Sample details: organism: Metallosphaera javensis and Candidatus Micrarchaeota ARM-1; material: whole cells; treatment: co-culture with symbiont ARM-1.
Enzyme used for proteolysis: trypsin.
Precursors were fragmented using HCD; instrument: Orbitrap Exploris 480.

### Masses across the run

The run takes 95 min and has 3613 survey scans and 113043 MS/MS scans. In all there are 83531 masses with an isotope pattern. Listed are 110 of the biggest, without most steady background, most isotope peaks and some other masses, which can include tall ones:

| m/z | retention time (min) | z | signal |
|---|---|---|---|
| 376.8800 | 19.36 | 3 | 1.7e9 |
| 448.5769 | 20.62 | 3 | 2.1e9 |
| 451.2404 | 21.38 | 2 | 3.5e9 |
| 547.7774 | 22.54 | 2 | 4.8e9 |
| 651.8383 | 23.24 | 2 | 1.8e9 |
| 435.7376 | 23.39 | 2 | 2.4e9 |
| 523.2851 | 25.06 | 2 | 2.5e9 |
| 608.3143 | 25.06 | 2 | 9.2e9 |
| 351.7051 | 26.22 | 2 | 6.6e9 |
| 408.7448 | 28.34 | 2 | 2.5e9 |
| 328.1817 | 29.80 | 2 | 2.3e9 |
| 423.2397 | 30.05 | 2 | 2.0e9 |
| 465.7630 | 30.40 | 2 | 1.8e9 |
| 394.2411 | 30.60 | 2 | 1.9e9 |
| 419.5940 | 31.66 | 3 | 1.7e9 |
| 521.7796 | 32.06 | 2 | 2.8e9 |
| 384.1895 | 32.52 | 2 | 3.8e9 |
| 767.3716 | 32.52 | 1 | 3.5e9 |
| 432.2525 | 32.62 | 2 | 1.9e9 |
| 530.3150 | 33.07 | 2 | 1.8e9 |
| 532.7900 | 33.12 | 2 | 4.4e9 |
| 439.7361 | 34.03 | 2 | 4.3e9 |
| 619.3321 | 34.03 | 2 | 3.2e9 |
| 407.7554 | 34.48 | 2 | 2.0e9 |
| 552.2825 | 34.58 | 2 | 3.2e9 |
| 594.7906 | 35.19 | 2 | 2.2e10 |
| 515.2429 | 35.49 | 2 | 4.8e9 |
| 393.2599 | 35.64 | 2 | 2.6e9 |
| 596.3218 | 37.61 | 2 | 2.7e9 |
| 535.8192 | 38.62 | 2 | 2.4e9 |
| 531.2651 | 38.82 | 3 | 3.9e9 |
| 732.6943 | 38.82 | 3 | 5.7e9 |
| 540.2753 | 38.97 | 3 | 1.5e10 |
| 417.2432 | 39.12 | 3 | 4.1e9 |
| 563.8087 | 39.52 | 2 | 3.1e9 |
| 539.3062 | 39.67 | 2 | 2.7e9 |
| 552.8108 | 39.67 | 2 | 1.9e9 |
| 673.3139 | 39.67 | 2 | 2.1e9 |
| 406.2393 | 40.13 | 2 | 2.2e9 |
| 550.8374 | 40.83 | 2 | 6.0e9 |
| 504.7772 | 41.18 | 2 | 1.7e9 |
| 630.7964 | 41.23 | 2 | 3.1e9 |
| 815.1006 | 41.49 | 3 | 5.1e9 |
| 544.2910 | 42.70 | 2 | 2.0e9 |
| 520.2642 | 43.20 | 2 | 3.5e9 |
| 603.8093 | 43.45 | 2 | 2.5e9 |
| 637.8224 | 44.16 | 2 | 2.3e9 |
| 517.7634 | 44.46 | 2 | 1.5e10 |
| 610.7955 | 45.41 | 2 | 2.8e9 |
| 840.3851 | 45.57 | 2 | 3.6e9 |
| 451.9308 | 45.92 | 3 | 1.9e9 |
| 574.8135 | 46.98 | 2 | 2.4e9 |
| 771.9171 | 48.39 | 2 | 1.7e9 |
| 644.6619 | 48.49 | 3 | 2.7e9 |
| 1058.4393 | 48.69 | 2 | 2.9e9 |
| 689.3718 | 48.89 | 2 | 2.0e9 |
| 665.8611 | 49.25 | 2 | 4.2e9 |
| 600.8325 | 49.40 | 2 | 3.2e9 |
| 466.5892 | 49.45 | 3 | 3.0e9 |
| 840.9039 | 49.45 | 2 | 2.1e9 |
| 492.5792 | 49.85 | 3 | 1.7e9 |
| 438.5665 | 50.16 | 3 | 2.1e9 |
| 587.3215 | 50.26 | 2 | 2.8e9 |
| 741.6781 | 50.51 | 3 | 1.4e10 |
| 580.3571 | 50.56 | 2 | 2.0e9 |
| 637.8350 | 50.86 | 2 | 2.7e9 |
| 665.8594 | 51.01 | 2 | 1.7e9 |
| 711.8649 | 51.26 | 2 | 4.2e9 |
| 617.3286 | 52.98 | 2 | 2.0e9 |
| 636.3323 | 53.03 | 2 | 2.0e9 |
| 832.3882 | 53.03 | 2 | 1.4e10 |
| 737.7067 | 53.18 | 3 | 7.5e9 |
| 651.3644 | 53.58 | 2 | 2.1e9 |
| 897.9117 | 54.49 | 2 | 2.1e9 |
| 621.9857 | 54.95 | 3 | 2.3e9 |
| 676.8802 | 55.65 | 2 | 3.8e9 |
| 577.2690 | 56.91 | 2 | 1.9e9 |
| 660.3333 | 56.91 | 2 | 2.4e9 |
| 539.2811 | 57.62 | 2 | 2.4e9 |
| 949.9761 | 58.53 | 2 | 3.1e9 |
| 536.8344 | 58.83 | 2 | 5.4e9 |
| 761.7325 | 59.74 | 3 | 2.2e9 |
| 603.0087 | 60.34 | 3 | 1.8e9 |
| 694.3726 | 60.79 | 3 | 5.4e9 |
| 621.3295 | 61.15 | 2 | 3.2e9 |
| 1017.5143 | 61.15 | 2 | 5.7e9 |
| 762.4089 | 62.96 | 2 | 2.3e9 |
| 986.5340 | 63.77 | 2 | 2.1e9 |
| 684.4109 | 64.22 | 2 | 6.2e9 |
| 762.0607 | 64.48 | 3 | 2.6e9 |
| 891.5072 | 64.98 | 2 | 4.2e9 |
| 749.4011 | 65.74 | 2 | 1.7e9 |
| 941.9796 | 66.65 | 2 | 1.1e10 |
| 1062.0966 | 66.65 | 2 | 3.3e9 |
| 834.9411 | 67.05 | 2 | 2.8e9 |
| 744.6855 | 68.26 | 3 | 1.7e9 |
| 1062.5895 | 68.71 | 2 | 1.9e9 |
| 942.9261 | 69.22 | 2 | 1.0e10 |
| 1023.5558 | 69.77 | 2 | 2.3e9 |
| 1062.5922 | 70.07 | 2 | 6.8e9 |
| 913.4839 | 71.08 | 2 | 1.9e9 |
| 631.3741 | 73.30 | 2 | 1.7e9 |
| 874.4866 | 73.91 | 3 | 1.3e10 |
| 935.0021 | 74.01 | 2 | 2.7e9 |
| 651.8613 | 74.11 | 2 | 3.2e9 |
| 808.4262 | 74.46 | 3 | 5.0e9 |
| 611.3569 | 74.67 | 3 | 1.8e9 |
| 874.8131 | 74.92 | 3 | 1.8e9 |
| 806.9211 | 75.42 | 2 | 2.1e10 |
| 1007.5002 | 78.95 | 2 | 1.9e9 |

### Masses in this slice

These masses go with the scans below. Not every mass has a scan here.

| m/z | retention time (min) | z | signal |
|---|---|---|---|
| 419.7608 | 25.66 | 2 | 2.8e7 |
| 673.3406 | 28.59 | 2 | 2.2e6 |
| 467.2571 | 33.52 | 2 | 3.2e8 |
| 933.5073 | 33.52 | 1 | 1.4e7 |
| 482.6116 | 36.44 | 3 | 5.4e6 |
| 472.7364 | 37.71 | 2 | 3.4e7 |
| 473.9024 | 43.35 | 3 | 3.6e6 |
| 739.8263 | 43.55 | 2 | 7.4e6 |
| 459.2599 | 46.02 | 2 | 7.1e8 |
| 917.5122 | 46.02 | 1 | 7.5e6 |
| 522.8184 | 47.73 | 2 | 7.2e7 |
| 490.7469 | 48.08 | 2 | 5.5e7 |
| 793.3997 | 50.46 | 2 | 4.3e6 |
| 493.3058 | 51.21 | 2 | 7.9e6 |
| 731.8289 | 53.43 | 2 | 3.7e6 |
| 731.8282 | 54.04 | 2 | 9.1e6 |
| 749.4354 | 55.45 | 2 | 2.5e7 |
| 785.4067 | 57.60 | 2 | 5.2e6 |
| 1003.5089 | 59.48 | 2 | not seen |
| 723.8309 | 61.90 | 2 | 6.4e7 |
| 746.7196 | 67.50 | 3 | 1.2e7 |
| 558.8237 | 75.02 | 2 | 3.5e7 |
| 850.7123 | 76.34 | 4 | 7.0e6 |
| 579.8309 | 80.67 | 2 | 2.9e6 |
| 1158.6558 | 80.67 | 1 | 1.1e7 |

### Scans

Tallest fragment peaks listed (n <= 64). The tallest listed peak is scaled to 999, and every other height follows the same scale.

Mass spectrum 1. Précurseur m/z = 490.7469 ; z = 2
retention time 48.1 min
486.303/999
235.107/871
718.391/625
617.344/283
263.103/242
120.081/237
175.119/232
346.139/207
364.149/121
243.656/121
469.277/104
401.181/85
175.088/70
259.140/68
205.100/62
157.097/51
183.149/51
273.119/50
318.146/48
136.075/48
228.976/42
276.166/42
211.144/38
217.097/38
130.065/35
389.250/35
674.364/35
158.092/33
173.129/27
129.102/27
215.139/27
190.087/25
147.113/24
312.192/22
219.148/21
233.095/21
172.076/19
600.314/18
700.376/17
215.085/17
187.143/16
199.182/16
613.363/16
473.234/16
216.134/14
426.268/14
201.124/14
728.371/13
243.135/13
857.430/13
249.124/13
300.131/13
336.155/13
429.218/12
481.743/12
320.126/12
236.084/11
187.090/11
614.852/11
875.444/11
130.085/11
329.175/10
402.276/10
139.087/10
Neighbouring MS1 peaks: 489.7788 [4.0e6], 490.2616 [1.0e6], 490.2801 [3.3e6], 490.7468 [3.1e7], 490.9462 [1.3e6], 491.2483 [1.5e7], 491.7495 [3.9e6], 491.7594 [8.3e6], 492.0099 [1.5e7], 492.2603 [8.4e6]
Assigned peaks: 120.081 [immonium F], 158.092 [y1-NH3+], 175.119 [y1+], 183.149 [int(PI-CO)], 187.143 [int(IT-CO)], 205.100 [int(TM-CO)], 211.144 [int(PI)], 215.085 [int(TM-H2O)], 215.139 [int(IT)], 233.095 [int(TM)], 235.107 [a2+], 243.656 [y4++], 249.124 [int(FT)], 259.140 [y2-NH3+], 263.103 [b2+], 276.166 [y2+], 312.192 [int(PIT)], 336.155 [a3+], 346.139 [b3-H2O+], 364.149 [b3+], 389.250 [y3+], 469.277 [y4-NH3+], 481.743 [precursor-H2O++], 486.303 [y4+], 600.314 [y5-NH3+], 617.344 [y5+], 700.376 [y6-H2O+], 718.391 [y6+]
ID: DFTMPITR
Posterior probability: 0.99

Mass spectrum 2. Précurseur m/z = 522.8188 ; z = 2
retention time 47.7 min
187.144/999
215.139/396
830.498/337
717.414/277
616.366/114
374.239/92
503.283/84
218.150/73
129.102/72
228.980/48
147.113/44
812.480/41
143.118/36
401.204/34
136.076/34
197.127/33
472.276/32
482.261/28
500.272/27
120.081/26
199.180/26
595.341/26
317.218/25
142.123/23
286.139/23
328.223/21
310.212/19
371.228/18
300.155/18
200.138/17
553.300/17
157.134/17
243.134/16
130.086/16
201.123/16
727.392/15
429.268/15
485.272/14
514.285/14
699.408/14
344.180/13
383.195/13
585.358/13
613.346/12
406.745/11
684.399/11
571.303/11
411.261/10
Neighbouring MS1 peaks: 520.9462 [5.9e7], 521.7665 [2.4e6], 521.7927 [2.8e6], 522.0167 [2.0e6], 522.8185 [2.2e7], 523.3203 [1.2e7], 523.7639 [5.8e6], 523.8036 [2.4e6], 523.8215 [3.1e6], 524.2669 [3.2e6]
Assigned peaks: no assignments
ID: unknown

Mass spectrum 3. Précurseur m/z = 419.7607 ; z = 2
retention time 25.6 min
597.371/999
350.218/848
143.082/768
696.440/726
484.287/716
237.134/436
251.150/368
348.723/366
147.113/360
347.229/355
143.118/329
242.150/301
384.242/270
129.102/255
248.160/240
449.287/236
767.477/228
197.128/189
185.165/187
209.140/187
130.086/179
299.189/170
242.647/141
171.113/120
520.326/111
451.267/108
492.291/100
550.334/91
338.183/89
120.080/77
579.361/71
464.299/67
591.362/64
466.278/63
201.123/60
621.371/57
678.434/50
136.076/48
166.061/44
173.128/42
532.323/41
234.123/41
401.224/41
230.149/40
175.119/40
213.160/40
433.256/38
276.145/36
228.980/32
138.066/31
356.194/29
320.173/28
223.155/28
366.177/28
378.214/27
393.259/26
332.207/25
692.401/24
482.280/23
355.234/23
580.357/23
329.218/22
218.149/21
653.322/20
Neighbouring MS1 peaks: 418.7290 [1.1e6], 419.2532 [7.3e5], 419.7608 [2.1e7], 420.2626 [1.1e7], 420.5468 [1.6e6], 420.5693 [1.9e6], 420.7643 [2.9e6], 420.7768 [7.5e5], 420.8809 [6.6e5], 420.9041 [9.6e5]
Assigned peaks: 129.102 [y1-H2O+], 130.086 [y1-NH3+], 143.082 [b2+], 143.118 [int(AV-CO)], 147.113 [y1+], 171.113 [int(AV)], 173.128 [int(VT-CO)], 185.165 [int(VL-CO)], 201.123 [int(VT)], 209.140 [int(HV-CO)], 213.160 [int(VL)], 223.155 [int(LH-CO)], 230.149 [y2-H2O+], 237.134 [int(HV)], 242.150 [b3+], 242.647 [y4++], 248.160 [y2+], 251.150 [int(LH)], 299.189 [y5++], 320.173 [int(HVT-H2O)], 329.218 [y3-H2O+], 338.183 [int(HVT)], 347.229 [y3+], 348.723 [y6++], 350.218 [int(VLH)], 355.234 [b4+], 384.242 [y7++], 449.287 [int(VLHV)], 451.267 [int(LHVT)], 464.299 [a5+], 466.278 [y4-H2O+], 484.287 [y4+], 492.291 [b5+], 579.361 [y5-H2O+], 591.362 [b6+], 597.371 [y5+], 678.434 [y6-H2O+], 696.440 [y6+], 767.477 [y7+]
ID: AAVLHVTK
Posterior probability: 0.99

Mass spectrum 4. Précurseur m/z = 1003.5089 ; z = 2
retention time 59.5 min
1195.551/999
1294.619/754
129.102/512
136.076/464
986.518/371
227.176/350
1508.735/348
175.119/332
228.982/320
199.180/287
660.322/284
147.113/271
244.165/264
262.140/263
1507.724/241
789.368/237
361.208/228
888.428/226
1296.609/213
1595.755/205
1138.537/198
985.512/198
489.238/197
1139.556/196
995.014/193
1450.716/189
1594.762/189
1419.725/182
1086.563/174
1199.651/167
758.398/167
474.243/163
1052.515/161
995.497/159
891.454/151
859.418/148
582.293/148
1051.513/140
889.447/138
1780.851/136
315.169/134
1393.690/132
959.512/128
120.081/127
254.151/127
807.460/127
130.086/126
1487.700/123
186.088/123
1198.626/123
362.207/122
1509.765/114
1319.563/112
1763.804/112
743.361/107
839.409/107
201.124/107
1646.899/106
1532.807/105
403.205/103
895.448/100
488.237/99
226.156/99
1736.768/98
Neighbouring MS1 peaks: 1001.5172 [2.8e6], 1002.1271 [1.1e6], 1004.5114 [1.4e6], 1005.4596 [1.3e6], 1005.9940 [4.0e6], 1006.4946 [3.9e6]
Assigned peaks: 136.076 [immonium Y], 175.119 [y1+], 186.088 [int(AN)], 199.180 [a2+], 227.176 [b2+], 403.205 [y3+], 474.243 [y4+], 660.322 [y5+], 789.368 [y6+], 888.428 [y7+], 1138.537 [y9+], 1195.551 [y10+], 1199.651 [b13-H2O+], 1294.619 [y11+], 1393.690 [y12+], 1450.716 [y13+], 1507.724 [y14+], 1508.735 [y14+ M+1], 1594.762 [y15+], 1595.755 [y15+ M+1]
ID: ILANSGGVVGSYVEWANNR
Posterior probability: 0.99

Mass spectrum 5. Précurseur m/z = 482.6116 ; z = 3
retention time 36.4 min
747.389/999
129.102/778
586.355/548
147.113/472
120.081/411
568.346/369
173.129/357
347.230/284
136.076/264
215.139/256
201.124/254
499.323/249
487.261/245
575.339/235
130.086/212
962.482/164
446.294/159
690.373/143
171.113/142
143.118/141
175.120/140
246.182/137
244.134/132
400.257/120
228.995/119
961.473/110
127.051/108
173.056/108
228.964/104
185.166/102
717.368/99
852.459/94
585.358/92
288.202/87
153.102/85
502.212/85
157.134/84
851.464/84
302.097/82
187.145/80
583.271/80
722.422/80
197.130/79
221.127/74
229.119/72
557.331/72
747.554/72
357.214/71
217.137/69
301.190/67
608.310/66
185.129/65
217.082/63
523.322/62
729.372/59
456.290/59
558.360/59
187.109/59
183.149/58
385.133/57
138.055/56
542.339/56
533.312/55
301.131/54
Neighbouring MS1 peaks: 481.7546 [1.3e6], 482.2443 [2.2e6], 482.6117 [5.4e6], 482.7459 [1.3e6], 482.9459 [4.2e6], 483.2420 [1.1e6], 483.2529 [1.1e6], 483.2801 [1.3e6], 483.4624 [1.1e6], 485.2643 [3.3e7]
Assigned peaks: 129.102 [y1-H2O+], 130.086 [y1-NH3+], 143.118 [int(IG-CO)], 147.113 [y1+], 171.113 [int(IG)], 173.056 [int(GD)], 173.129 [int(SI-CO)], 187.109 [int(VS)], 201.124 [int(SI)], 215.139 [y4-NH3++], 229.119 [int(EV)], 246.182 [y2+], 302.097 [int(GDE)], 347.230 [y3+], 357.214 [int(IGVS)], 400.257 [b4+], 446.294 [y4+], 499.323 [b5+], 557.331 [y5-H2O+], 558.360 [a6+], 568.346 [b6-H2O+], 575.339 [y5+], 586.355 [b6+], 690.373 [y6+], 729.372 [y7-H2O+], 747.389 [y7+]
ID: KTIGVSIGDEVTVK
Posterior probability: 0.99

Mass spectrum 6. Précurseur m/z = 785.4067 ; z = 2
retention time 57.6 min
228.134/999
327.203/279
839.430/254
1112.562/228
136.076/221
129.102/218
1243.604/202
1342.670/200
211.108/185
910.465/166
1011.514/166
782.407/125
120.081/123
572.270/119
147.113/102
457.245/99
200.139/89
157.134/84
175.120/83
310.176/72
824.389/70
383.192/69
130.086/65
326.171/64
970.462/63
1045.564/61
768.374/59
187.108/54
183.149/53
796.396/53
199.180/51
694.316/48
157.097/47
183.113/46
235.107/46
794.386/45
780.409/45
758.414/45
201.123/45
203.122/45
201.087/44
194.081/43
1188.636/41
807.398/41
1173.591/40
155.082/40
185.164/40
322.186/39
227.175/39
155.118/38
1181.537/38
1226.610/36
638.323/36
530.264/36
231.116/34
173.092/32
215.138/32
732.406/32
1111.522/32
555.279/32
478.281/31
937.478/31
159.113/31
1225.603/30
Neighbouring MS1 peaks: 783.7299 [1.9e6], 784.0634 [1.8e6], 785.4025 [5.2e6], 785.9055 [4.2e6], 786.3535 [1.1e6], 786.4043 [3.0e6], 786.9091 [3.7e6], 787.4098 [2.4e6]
Assigned peaks: 120.081 [immonium F], 129.102 [y1-H2O+], 130.086 [y1-NH3+], 136.076 [immonium Y], 147.113 [y1+], 155.082 [int(GP)], 173.092 [int(TA)], 200.139 [a2+], 203.122 [int(VM-CO)], 211.108 [b2-NH3+], 228.134 [b2+], 231.116 [int(VM)], 310.176 [y2+], 326.171 [int(PID)], 327.203 [b3+], 383.192 [int(GPID)], 457.245 [y3+], 572.270 [y4+], 782.407 [y6+], 839.430 [y7+], 910.465 [y8+], 1011.514 [y9+], 1112.562 [y10+], 1225.603 [y11-H2O+], 1226.610 [y11-H2O+ M+1], 1243.604 [y11+], 1342.670 [y12+]
ID: VQVMTTAGPIDFYK
Posterior probability: 0.90

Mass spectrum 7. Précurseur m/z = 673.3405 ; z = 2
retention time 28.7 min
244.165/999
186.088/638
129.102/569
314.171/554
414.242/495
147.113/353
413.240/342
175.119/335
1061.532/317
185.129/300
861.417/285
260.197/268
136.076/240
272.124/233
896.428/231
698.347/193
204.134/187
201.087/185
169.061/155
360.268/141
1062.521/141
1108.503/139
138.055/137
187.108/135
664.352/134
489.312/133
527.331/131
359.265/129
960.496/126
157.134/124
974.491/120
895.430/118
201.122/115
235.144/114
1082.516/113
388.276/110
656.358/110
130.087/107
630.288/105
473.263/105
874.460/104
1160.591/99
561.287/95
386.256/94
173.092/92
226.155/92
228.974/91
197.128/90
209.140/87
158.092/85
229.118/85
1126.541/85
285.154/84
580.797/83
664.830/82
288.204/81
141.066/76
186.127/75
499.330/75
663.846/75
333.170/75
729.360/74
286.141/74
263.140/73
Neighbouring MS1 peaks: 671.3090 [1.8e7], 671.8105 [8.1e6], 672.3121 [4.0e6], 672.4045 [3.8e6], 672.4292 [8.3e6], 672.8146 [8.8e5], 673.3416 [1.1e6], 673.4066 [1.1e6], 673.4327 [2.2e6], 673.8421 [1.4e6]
Assigned peaks: 129.102 [y1-H2O+], 130.087 [y1-NH3+], 136.076 [immonium Y], 147.113 [y1+], 158.092 [a2+], 169.061 [b2-NH3+], 186.088 [b2+], 187.108 [y2-NH3+], 204.134 [y2+], 285.154 [b3+], 286.141 [int(VEG)], 333.170 [y3+], 561.287 [y5+], 580.797 [y10++], 664.830 [precursor-NH3++], 698.347 [y6+], 861.417 [y7+], 896.428 [b8-H2O+], 974.491 [y8+], 1061.532 [y9+], 1160.591 [y10+]
ID: ANVSLYHEVEGK
Posterior probability: 0.99

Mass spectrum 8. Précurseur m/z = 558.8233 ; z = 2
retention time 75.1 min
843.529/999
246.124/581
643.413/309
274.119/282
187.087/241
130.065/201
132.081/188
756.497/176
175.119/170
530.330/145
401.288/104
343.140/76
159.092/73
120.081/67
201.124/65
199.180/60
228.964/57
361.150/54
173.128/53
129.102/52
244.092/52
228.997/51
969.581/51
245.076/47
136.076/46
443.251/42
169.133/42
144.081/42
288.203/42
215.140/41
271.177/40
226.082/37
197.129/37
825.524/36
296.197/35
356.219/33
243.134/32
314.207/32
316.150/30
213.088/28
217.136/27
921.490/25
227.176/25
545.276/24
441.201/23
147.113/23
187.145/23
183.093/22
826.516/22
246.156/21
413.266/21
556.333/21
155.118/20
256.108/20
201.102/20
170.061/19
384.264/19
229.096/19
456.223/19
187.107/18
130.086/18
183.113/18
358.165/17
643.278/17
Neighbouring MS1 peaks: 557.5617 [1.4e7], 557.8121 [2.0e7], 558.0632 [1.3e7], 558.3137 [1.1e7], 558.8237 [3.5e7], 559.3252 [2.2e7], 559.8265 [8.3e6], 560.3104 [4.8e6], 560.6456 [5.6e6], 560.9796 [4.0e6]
Assigned peaks: 159.092 [immonium W], 173.128 [int(SL-CO)], 175.119 [y1+], 183.113 [int(SL-H2O)], 199.180 [int(LL-CO)], 201.124 [int(SL)], 215.140 [int(LE-CO)], 227.176 [int(LL)], 243.134 [int(LE)], 246.124 [a2+], 256.108 [b2-H2O+], 271.177 [y2-NH3+], 274.119 [b2+], 288.203 [y2+], 296.197 [int(SLL-H2O)], 314.207 [int(SLL)], 343.140 [b3-H2O+], 356.219 [int(LLE)], 361.150 [b3+], 384.264 [y3-NH3+], 401.288 [y3+], 413.266 [y7-H2O++], 443.251 [int(SLLE)], 456.223 [b4-H2O+], 530.330 [y4+], 643.413 [y5+], 756.497 [y6+], 825.524 [y7-H2O+], 843.529 [y7+]
ID: SWSLLELIR
Posterior probability: 0.90
Also possible: SWSILELLR (prob. 0.10)
Leucine and isoleucine cannot be told apart here.

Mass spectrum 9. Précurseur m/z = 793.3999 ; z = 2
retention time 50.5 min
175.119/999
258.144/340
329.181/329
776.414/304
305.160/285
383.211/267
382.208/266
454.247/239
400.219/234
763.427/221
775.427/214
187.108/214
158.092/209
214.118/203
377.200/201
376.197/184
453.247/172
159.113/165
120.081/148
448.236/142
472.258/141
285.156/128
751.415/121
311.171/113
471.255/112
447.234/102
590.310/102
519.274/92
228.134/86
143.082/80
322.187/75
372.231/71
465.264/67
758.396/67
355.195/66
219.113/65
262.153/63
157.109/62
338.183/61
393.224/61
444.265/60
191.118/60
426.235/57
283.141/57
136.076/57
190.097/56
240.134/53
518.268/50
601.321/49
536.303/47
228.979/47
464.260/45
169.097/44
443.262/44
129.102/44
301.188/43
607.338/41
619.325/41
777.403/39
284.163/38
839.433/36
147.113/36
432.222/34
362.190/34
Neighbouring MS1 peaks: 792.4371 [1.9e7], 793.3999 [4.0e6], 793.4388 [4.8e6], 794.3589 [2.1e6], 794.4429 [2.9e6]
Assigned peaks: no assignments
ID: not identified

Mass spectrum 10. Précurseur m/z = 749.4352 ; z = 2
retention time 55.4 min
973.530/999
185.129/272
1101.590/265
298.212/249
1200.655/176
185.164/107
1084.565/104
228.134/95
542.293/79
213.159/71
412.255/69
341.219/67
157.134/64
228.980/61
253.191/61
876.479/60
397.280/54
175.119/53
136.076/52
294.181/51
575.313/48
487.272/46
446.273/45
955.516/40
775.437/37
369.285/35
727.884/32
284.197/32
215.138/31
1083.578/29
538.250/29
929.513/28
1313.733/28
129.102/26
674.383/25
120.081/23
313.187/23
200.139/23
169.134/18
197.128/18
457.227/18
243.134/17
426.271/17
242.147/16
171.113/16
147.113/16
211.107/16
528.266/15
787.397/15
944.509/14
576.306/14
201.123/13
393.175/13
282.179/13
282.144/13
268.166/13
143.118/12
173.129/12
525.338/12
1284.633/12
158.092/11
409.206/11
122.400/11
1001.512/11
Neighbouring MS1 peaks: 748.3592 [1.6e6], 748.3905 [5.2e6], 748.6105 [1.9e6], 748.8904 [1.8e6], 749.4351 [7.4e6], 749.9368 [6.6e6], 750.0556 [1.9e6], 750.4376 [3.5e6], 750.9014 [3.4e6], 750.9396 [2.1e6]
Assigned peaks: 157.134 [a2+], 158.092 [y1-NH3+], 173.129 [int(TV-CO)], 175.119 [y1+], 185.129 [b2+], 185.164 [int(IV-CO)], 200.139 [int(VQ-CO)], 201.123 [int(TV)], 213.159 [int(IV)], 228.134 [int(VQ)], 284.197 [int(AIV)], 298.212 [b3+], 341.219 [int(IVQ)], 369.285 [a4+], 397.280 [b4+], 412.255 [int(AIVQ)], 446.273 [y4+], 487.272 [y9++], 525.338 [b5+], 528.266 [int(PTTVE)], 542.293 [y10-H2O++], 575.313 [y5+], 674.383 [y6+], 775.437 [y7+], 876.479 [y8+], 955.516 [y9-H2O+], 973.530 [y9+], 1083.578 [y10-H2O+], 1084.565 [y10-NH3+], 1101.590 [y10+], 1200.655 [y11+], 1313.733 [y12+]
ID: IAIVQPTTVESALR
Posterior probability: 0.99

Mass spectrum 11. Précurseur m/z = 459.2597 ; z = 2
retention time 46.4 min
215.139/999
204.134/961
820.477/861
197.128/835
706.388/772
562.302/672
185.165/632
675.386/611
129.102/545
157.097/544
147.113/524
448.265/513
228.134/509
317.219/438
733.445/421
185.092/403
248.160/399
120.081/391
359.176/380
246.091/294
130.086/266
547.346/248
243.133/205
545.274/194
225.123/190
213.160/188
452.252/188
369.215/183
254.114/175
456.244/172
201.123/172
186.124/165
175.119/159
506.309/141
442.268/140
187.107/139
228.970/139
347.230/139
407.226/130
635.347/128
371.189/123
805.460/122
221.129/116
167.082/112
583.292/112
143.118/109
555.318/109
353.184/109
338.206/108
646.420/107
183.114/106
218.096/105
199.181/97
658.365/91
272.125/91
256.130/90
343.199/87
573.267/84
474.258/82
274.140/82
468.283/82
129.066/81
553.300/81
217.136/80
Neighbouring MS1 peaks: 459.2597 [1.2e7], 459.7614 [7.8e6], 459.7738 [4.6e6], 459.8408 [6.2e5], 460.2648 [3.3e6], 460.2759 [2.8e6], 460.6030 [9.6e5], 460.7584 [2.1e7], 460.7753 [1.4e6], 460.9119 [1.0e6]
Assigned peaks: 129.102 [y1-H2O+], 130.086 [y1-NH3+], 147.113 [y1+], 186.124 [y2-H2O+], 187.107 [y2-NH3+], 204.134 [y2+], 215.139 [a2+], 225.123 [b2-H2O+], 243.133 [b2+], 317.219 [y3+], 338.206 [b3-H2O+], 359.176 [int(LNM)], 452.252 [b4-H2O+], 545.274 [y5-NH3+], 562.302 [y5+], 583.292 [b5-H2O+], 658.365 [y6-NH3+], 675.386 [y6+]
ID: ELLNMIGK
Posterior probability: 0.99

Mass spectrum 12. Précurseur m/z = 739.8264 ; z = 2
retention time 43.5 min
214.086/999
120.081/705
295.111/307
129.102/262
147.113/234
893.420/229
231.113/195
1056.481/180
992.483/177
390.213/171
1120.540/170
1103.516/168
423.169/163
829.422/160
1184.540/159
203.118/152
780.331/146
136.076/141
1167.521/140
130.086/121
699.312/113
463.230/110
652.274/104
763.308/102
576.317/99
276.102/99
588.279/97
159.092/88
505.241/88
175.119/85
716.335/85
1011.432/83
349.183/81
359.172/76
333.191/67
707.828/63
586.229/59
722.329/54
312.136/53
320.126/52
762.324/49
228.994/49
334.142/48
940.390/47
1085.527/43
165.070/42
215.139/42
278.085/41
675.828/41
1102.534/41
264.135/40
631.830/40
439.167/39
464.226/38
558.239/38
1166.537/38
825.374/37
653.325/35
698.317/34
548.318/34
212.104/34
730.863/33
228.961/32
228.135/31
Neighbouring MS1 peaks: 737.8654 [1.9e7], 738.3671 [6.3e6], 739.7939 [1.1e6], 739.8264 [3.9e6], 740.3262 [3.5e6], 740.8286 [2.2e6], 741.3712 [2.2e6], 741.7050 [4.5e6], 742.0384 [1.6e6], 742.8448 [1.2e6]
Assigned peaks: 120.081 [immonium F], 129.102 [y1-H2O+], 130.086 [y1-NH3+], 136.076 [immonium Y], 147.113 [y1+], 159.092 [immonium W], 231.113 [b2-CH4SO+], 276.102 [int(M[+15.9949]Q)], 295.111 [b2+], 333.191 [y2+], 359.172 [b3-CH4SO+], 390.213 [y3+], 423.169 [b3+], 439.167 [int(M[+15.9949]QY)], 505.241 [y4+], 558.239 [a4+], 586.229 [b4+], 588.279 [y5-CH4SO+], 652.274 [y5+], 699.312 [b5+], 707.828 [precursor-CH4SO++], 716.335 [y6-CH4SO+], 762.324 [y6-H2O+], 763.308 [y6-NH3+], 780.331 [y6+], 829.422 [y7-CH4SO+], 893.420 [y7+], 992.483 [y8-CH4SO+], 1056.481 [y8+], 1120.540 [y9-CH4SO+], 1166.537 [y9-H2O+], 1167.521 [y9-NH3+], 1184.540 [y9+]
ID: FM[+15.9949]QYLQM[+15.9949]DGWK
Posterior probability: 0.99

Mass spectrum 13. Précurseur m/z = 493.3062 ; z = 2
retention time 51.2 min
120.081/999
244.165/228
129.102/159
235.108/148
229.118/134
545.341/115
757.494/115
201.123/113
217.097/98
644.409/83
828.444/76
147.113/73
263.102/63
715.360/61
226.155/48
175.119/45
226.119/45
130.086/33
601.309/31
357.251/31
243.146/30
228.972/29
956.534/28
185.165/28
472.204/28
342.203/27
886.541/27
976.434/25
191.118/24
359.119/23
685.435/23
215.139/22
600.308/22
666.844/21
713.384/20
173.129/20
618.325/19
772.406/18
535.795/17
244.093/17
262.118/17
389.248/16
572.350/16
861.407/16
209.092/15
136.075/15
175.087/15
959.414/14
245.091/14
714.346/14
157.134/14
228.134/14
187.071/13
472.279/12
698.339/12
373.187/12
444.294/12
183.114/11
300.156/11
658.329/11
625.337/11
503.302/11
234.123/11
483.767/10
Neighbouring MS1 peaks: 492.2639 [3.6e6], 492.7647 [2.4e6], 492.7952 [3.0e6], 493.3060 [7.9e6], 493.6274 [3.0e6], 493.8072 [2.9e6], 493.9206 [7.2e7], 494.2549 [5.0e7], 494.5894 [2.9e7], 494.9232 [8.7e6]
Assigned peaks: 129.102 [y1-H2O+], 130.086 [y1-NH3+], 147.113 [y1+], 201.123 [a2+], 229.118 [b2+], 342.203 [b3+], 545.341 [y4+], 644.409 [y5+], 757.494 [y6+], 886.541 [y7+]
ID: VEIVERIK
Posterior probability: 0.85
Also possible: something unlisted (prob. 0.15)

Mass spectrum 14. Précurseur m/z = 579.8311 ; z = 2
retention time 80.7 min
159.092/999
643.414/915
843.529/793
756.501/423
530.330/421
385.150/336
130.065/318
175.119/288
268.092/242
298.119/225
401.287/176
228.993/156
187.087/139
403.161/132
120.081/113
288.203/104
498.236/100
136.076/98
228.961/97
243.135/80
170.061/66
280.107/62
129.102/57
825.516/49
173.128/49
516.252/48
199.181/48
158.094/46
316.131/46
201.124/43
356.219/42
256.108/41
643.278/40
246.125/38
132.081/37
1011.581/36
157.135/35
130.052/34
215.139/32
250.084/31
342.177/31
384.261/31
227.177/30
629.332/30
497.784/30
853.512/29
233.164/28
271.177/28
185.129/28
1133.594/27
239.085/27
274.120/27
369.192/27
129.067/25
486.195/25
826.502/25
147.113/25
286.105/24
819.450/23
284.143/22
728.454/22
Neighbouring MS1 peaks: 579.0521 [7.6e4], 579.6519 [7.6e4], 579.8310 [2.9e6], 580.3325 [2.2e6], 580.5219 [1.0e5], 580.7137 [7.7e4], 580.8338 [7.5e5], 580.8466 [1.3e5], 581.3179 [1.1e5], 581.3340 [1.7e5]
Against scan 8, this peptide measures about 42.02 Da heavier. Recurring here: that scan's y1+, y2+, y3+, y4+, y5+, y6+ and y7+. Moved by the same mass: that scan's b2+ to 316.131, b3+ to 403.161.
Assigned peaks: 130.052 [b1+], 158.094 [y1-NH3+], 159.092 [immonium W], 173.128 [int(SL-CO)], 175.119 [y1+], 199.181 [int(LL-CO)], 201.124 [int(SL)], 215.139 [int(LE-CO)], 227.177 [int(LL)], 243.135 [int(LE)], 246.125 [int(WS-CO)], 256.108 [int(WS-H2O)], 271.177 [y2-NH3+], 274.120 [int(WS)], 288.203 [y2+], 298.119 [b2-H2O+], 316.131 [b2+], 356.219 [int(LLE)], 384.261 [y3-NH3+], 385.150 [b3-H2O+], 401.287 [y3+], 403.161 [b3+], 498.236 [b4-H2O+], 516.252 [b4+], 530.330 [y4+], 629.332 [b5+], 643.414 [y5+], 756.501 [y6+], 825.516 [y7-H2O+], 826.502 [y7-NH3+], 843.529 [y7+]
ID: [+42.0106]-SWSLLELIR
Posterior probability: 0.90
Also possible: [+42.0106]-SWSILELLR (prob. 0.10)
Leucine and isoleucine cannot be told apart here.

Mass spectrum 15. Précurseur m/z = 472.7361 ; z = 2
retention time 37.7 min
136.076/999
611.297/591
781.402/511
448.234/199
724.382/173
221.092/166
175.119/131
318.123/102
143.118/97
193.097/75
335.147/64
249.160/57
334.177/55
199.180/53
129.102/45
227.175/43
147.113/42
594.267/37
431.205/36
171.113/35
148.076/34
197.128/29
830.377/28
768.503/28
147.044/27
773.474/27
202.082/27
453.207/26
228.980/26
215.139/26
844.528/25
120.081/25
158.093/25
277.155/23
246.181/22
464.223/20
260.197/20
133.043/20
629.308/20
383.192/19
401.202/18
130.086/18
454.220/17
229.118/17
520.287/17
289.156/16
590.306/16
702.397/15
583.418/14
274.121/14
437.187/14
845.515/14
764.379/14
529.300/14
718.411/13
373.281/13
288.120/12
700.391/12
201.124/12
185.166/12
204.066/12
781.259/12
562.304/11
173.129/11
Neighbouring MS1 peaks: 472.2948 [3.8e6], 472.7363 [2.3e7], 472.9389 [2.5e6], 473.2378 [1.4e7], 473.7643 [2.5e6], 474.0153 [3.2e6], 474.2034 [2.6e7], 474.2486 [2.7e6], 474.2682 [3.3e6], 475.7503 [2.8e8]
Assigned peaks: 133.043 [immonium C(cam)], 136.076 [immonium Y], 143.118 [int(GI-CO)], 158.093 [y1-NH3+], 171.113 [int(GI)], 175.119 [y1+], 193.097 [a2+], 221.092 [b2+], 249.160 [int(IY-CO)], 274.121 [int(LC[+57.0215])], 277.155 [int(IY)], 318.123 [y2-NH3+], 334.177 [b3+], 335.147 [y2+], 431.205 [y3-NH3+], 437.187 [int(YLC[+57.0215])], 448.234 [y3+], 464.223 [precursor-NH3++], 594.267 [y4-NH3+], 611.297 [y4+], 724.382 [y5+], 764.379 [y6-NH3+], 781.402 [y6+]
ID: YGIYLC[+57.0215]R
Posterior probability: 0.99

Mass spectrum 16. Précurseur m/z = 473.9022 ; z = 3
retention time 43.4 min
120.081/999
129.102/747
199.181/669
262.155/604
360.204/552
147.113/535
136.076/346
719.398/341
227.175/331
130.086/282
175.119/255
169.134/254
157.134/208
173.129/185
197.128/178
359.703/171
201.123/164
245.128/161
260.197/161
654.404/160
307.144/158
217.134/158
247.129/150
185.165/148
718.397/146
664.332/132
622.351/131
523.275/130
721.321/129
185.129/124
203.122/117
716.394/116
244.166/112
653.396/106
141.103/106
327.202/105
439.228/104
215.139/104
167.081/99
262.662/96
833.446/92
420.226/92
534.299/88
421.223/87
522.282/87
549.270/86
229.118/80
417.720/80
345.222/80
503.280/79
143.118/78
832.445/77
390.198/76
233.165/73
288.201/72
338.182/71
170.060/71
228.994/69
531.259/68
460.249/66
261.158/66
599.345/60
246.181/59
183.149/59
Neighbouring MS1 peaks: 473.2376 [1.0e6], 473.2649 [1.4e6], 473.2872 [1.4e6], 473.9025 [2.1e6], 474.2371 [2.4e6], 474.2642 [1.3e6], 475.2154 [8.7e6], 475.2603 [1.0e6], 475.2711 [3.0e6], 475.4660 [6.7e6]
Assigned peaks: 120.081 [immonium F], 129.102 [y1-H2O+], 130.086 [y1-NH3+], 147.113 [y1+], 173.129 [a2+], 201.123 [b2+], 307.144 [y2+], 338.182 [b3+], 420.226 [y3+], 421.223 [b4-H2O+], 439.228 [b4+], 531.259 [y4-H2O+], 534.299 [b5-H2O+], 549.270 [y4+], 721.321 [y6+]
ID: SLHTLFGDELC[+57.0215]K
Posterior probability: 0.99

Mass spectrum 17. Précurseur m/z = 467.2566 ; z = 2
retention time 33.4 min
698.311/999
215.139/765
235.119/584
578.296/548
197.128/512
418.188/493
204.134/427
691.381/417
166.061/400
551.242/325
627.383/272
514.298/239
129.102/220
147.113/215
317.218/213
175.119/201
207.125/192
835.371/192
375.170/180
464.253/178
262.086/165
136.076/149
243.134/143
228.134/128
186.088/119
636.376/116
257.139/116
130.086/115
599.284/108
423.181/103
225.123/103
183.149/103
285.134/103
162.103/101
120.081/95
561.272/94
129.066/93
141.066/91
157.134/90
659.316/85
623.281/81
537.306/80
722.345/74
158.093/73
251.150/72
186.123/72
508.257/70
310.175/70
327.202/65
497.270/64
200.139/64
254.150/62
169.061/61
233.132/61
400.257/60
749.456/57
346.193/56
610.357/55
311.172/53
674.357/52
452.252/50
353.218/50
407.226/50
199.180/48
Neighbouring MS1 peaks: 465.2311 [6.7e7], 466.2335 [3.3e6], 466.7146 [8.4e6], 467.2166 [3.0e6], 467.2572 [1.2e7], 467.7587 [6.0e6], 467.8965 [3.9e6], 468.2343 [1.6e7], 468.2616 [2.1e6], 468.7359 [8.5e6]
Against scan 11, the neutral mass is about 15.99 Da heavier. Shared peaks include scan 11's b2+, y1+, y2+ and y3+. Moved by the same mass: that scan's y5+ to 578.296, y6+ to 691.381.
Assigned peaks: 129.102 [y1-H2O+], 130.086 [y1-NH3+], 147.113 [y1+], 186.123 [y2-H2O+], 204.134 [y2+], 215.139 [a2+], 225.123 [b2-H2O+], 243.134 [b2+], 317.218 [y3+], 346.193 [y6++], 375.170 [int(LNM[+15.9949])], 400.257 [y4-CH4SO+], 452.252 [b4-H2O+], 464.253 [y4+], 514.298 [y5-CH4SO+], 561.272 [y5-NH3+], 578.296 [y5+], 599.284 [b5-H2O+], 627.383 [y6-CH4SO+], 674.357 [y6-NH3+], 691.381 [y6+]
ID: ELLNM[+15.9949]IGK
Posterior probability: 0.99

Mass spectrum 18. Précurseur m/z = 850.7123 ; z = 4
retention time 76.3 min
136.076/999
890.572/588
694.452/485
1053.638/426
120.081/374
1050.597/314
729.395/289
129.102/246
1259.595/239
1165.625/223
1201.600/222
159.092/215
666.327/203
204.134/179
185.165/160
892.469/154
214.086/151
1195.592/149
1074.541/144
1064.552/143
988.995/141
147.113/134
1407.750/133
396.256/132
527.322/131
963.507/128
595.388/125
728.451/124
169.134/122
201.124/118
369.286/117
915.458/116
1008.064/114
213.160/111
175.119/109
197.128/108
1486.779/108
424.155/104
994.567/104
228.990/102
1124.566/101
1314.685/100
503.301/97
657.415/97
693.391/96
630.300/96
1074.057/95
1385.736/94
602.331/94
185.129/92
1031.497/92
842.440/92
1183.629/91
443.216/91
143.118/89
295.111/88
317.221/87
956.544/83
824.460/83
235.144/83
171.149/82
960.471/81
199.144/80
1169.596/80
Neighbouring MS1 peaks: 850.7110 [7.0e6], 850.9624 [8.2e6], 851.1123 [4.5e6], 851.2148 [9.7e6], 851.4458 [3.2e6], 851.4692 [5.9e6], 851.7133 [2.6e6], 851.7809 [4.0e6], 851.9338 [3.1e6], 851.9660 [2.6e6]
Assigned peaks: 120.081 [immonium F], 129.102 [y1-H2O+], 136.076 [immonium Y], 147.113 [y1+], 159.092 [immonium W], 169.134 [int(VP-CO)], 185.129 [int(AI)], 197.128 [int(VP)], 201.124 [int(VT)], 204.134 [y2+], 317.221 [y3+], 369.286 [b3+], 396.256 [b7++], 503.301 [y4+], 527.322 [b9++], 595.388 [b5+], 694.452 [b6+], 729.395 [y6+], 890.572 [b8+], 892.469 [y7+], 915.458 [y16++], 963.507 [y8+], 988.995 [y17++], 1008.064 [b18++], 1053.638 [b9+], 1064.552 [y9+], 1074.057 [y19++], 1124.566 [y20++], 1201.600 [y10+], 1314.685 [y11+], 1385.736 [y12+], 1486.779 [y13+]
ID: K[+14.0157]LIPEVPVYVTGLFDEVTAIHTAYPEWLGK
Posterior probability: 0.85
Also possible: something unlisted (prob. 0.15)

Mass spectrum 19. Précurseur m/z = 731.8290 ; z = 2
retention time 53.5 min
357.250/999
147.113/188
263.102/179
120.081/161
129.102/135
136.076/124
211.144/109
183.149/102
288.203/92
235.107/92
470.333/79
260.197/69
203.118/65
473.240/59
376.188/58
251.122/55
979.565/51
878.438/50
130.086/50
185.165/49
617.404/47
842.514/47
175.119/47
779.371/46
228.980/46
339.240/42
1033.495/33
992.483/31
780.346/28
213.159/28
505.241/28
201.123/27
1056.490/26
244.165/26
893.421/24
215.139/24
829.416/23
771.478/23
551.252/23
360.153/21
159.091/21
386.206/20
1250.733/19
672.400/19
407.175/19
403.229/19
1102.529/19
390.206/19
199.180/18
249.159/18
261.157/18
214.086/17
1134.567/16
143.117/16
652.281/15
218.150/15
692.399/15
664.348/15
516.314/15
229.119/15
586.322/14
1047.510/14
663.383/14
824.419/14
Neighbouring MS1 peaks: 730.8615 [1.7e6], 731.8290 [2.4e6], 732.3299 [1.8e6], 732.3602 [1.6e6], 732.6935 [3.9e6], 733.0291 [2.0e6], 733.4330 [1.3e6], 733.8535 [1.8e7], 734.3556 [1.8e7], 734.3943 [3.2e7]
Relative to scan 12, the neutral mass is about 15.99 Da lighter. Shared peaks include that scan's y1+, y3+, y4+, y5+, y6+, y7+ and y8+. Moved by the same mass: that scan's b3+ to 407.175.
Assigned peaks: 120.081 [immonium F], 129.102 [y1-H2O+], 130.086 [y1-NH3+], 136.076 [immonium Y], 147.113 [y1+], 159.091 [immonium W], 251.122 [a2+], 390.206 [y3+], 407.175 [b3+], 505.241 [y4+], 652.281 [y5+], 780.346 [y6+], 893.421 [y7+], 992.483 [y8-CH4SO+], 1056.490 [y8+]
ID: FMQYLQM[+15.9949]DGWK
Posterior probability: 0.99

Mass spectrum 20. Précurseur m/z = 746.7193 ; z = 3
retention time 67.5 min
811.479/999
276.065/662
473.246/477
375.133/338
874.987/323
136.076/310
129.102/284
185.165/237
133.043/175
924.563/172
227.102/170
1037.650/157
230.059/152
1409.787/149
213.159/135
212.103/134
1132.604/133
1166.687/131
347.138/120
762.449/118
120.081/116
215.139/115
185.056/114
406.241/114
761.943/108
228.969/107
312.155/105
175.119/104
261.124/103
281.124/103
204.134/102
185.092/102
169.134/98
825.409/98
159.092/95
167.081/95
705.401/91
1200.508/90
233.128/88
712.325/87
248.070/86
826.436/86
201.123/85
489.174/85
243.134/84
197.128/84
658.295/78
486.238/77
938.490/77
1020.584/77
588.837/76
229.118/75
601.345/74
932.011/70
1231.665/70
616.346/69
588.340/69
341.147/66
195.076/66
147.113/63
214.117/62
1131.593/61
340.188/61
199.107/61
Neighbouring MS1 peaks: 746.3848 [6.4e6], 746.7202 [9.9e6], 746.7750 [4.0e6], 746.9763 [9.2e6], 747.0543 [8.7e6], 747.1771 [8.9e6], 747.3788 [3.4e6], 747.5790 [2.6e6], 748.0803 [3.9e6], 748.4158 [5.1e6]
Assigned peaks: 133.043 [a1+], 159.092 [immonium W], 175.119 [y1+], 199.107 [int(PE-CO)], 212.103 [int(NP)], 214.117 [int(VN)], 215.139 [int(EL-CO)], 227.102 [int(PE)], 243.134 [int(EL)], 248.070 [a2+], 276.065 [b2+], 340.188 [int(PEL)], 341.147 [int(NPE)], 347.138 [a3+], 375.133 [b3+], 406.241 [y8++], 473.246 [y5+], 486.238 [int(ELGW)], 489.174 [b4+], 601.345 [y6+], 705.401 [y13++], 712.325 [int(PELGWE)], 761.943 [y14++], 762.449 [y14++ M+1], 811.479 [y8+], 874.987 [y16++], 924.563 [y9+], 932.011 [y17++], 1037.650 [y10+], 1166.687 [y11+], 1200.508 [b10+], 1409.787 [y13+]
ID: C[+57.0215]DVNPELGWELLPIKPGSGR at M+1
Posterior probability: 0.99

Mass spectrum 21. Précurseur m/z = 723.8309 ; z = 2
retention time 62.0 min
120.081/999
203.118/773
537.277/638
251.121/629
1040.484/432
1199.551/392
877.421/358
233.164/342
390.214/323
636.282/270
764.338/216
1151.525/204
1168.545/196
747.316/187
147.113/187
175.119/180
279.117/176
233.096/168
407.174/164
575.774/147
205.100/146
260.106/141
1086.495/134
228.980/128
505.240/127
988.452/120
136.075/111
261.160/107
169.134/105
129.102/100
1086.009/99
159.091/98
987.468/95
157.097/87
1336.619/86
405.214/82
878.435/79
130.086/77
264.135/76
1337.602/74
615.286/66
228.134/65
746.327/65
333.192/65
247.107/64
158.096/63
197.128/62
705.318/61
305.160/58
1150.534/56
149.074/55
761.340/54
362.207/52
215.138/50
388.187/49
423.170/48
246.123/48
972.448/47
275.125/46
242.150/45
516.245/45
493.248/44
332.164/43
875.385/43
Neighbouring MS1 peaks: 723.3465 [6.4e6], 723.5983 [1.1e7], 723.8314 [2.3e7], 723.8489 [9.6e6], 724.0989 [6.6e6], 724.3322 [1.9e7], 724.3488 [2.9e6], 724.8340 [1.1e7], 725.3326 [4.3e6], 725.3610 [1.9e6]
Against scan 19, the neutral mass is about 16.00 Da lighter. The peaks in common include scan 19's b3+, y1+, y3+ and y4+. Shifted by that mass: scan 19's y5+ to 636.282, y6+ to 764.338, y7+ to 877.421, y8+ to 1040.484.
Assigned peaks: 120.081 [immonium F], 129.102 [y1-H2O+], 130.086 [y1-NH3+], 136.075 [immonium Y], 147.113 [y1+], 159.091 [immonium W], 242.150 [int(LQ)], 251.121 [a2+], 260.106 [int(MQ)], 279.117 [b2+], 333.192 [y2+], 390.214 [y3+], 405.214 [int(QYL)], 407.174 [b3+], 423.170 [int(MQY)], 505.240 [y4+], 575.774 [y9-H2O++], 636.282 [y5+], 746.327 [y6-H2O+], 747.316 [y6-NH3+], 764.338 [y6+], 877.421 [y7+], 1040.484 [y8+], 1150.534 [y9-H2O+], 1151.525 [y9-NH3+], 1168.545 [y9+]
ID: FMQYLQMDGWK
Posterior probability: 0.99

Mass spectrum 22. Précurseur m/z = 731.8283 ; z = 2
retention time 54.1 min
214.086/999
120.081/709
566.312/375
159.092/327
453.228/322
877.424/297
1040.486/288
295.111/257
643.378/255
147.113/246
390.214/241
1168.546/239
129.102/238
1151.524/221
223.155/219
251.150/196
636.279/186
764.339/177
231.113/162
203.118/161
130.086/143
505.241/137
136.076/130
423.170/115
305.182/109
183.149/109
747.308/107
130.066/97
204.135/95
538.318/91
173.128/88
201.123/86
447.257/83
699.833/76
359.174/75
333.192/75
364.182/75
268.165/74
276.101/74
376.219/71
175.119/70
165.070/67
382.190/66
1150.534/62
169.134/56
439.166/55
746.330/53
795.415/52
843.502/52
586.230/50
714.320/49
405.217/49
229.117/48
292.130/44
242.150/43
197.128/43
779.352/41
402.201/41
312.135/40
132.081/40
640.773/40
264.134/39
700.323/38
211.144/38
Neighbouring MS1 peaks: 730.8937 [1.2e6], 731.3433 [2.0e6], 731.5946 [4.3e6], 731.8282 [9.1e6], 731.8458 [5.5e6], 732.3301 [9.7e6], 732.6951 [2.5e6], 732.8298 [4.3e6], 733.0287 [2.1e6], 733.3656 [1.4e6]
The same precursor as scan 19. A modification may sit on another residue here, which would move the fragments between the two sites. Recurring here: scan 19's y1+, y3+ and y4+.
Assigned peaks: 120.081 [immonium F], 129.102 [y1-H2O+], 130.086 [y1-NH3+], 136.076 [immonium Y], 147.113 [y1+], 159.092 [immonium W], 231.113 [b2-CH4SO+], 242.150 [int(LQ)], 264.134 [int(QY-CO)], 276.101 [int(M[+15.9949]Q)], 292.130 [int(QY)], 295.111 [b2+], 333.192 [y2+], 359.174 [b3-CH4SO+], 390.214 [y3+], 423.170 [b3+], 439.166 [int(M[+15.9949]QY)], 505.241 [y4+], 586.230 [b4+], 636.279 [y5+], 699.833 [precursor-CH4SO++], 746.330 [y6-H2O+], 747.308 [y6-NH3+], 764.339 [y6+], 877.424 [y7+], 1040.486 [y8+], 1150.534 [y9-H2O+], 1151.524 [y9-NH3+], 1168.546 [y9+]
ID: FM[+15.9949]QYLQMDGWK
Posterior probability: 0.99

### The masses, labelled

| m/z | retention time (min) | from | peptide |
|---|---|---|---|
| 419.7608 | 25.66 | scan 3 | AAVLHVTK |
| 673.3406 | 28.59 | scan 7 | ANVSLYHEVEGK |
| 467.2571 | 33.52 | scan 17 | ELLNM[+15.9949]IGK |
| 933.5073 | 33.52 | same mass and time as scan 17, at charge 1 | ELLNM[+15.9949]IGK |
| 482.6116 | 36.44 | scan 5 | KTIGVSIGDEVTVK |
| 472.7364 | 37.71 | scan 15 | YGIYLC[+57.0215]R |
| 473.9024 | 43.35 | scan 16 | SLHTLFGDELC[+57.0215]K |
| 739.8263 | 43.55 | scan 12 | FM[+15.9949]QYLQM[+15.9949]DGWK |
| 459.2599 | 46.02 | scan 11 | ELLNMIGK |
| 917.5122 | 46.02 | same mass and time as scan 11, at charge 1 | ELLNMIGK |
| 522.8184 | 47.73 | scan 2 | no label |
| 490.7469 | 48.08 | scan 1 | DFTMPITR |
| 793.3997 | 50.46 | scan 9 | no label |
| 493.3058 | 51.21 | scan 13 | VEIVERIK |
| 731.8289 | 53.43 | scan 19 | FMQYLQM[+15.9949]DGWK |
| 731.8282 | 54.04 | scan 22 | FM[+15.9949]QYLQMDGWK |
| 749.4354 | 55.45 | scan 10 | IAIVQPTTVESALR |
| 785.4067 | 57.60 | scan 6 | VQVMTTAGPIDFYK |
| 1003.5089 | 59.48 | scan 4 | ILANSGGVVGSYVEWANNR |
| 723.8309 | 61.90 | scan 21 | FMQYLQMDGWK |
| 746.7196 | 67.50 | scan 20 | C[+57.0215]DVNPELGWELLPIKPGSGR at M+1 |
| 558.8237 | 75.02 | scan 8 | SWSLLELIR |
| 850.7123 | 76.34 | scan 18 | K[+14.0157]LIPEVPVYVTGLFDEVTAIHTAYPEWLGK |
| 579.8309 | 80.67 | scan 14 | [+42.0106]-SWSLLELIR |
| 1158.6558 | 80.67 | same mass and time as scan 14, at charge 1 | [+42.0106]-SWSLLELIR |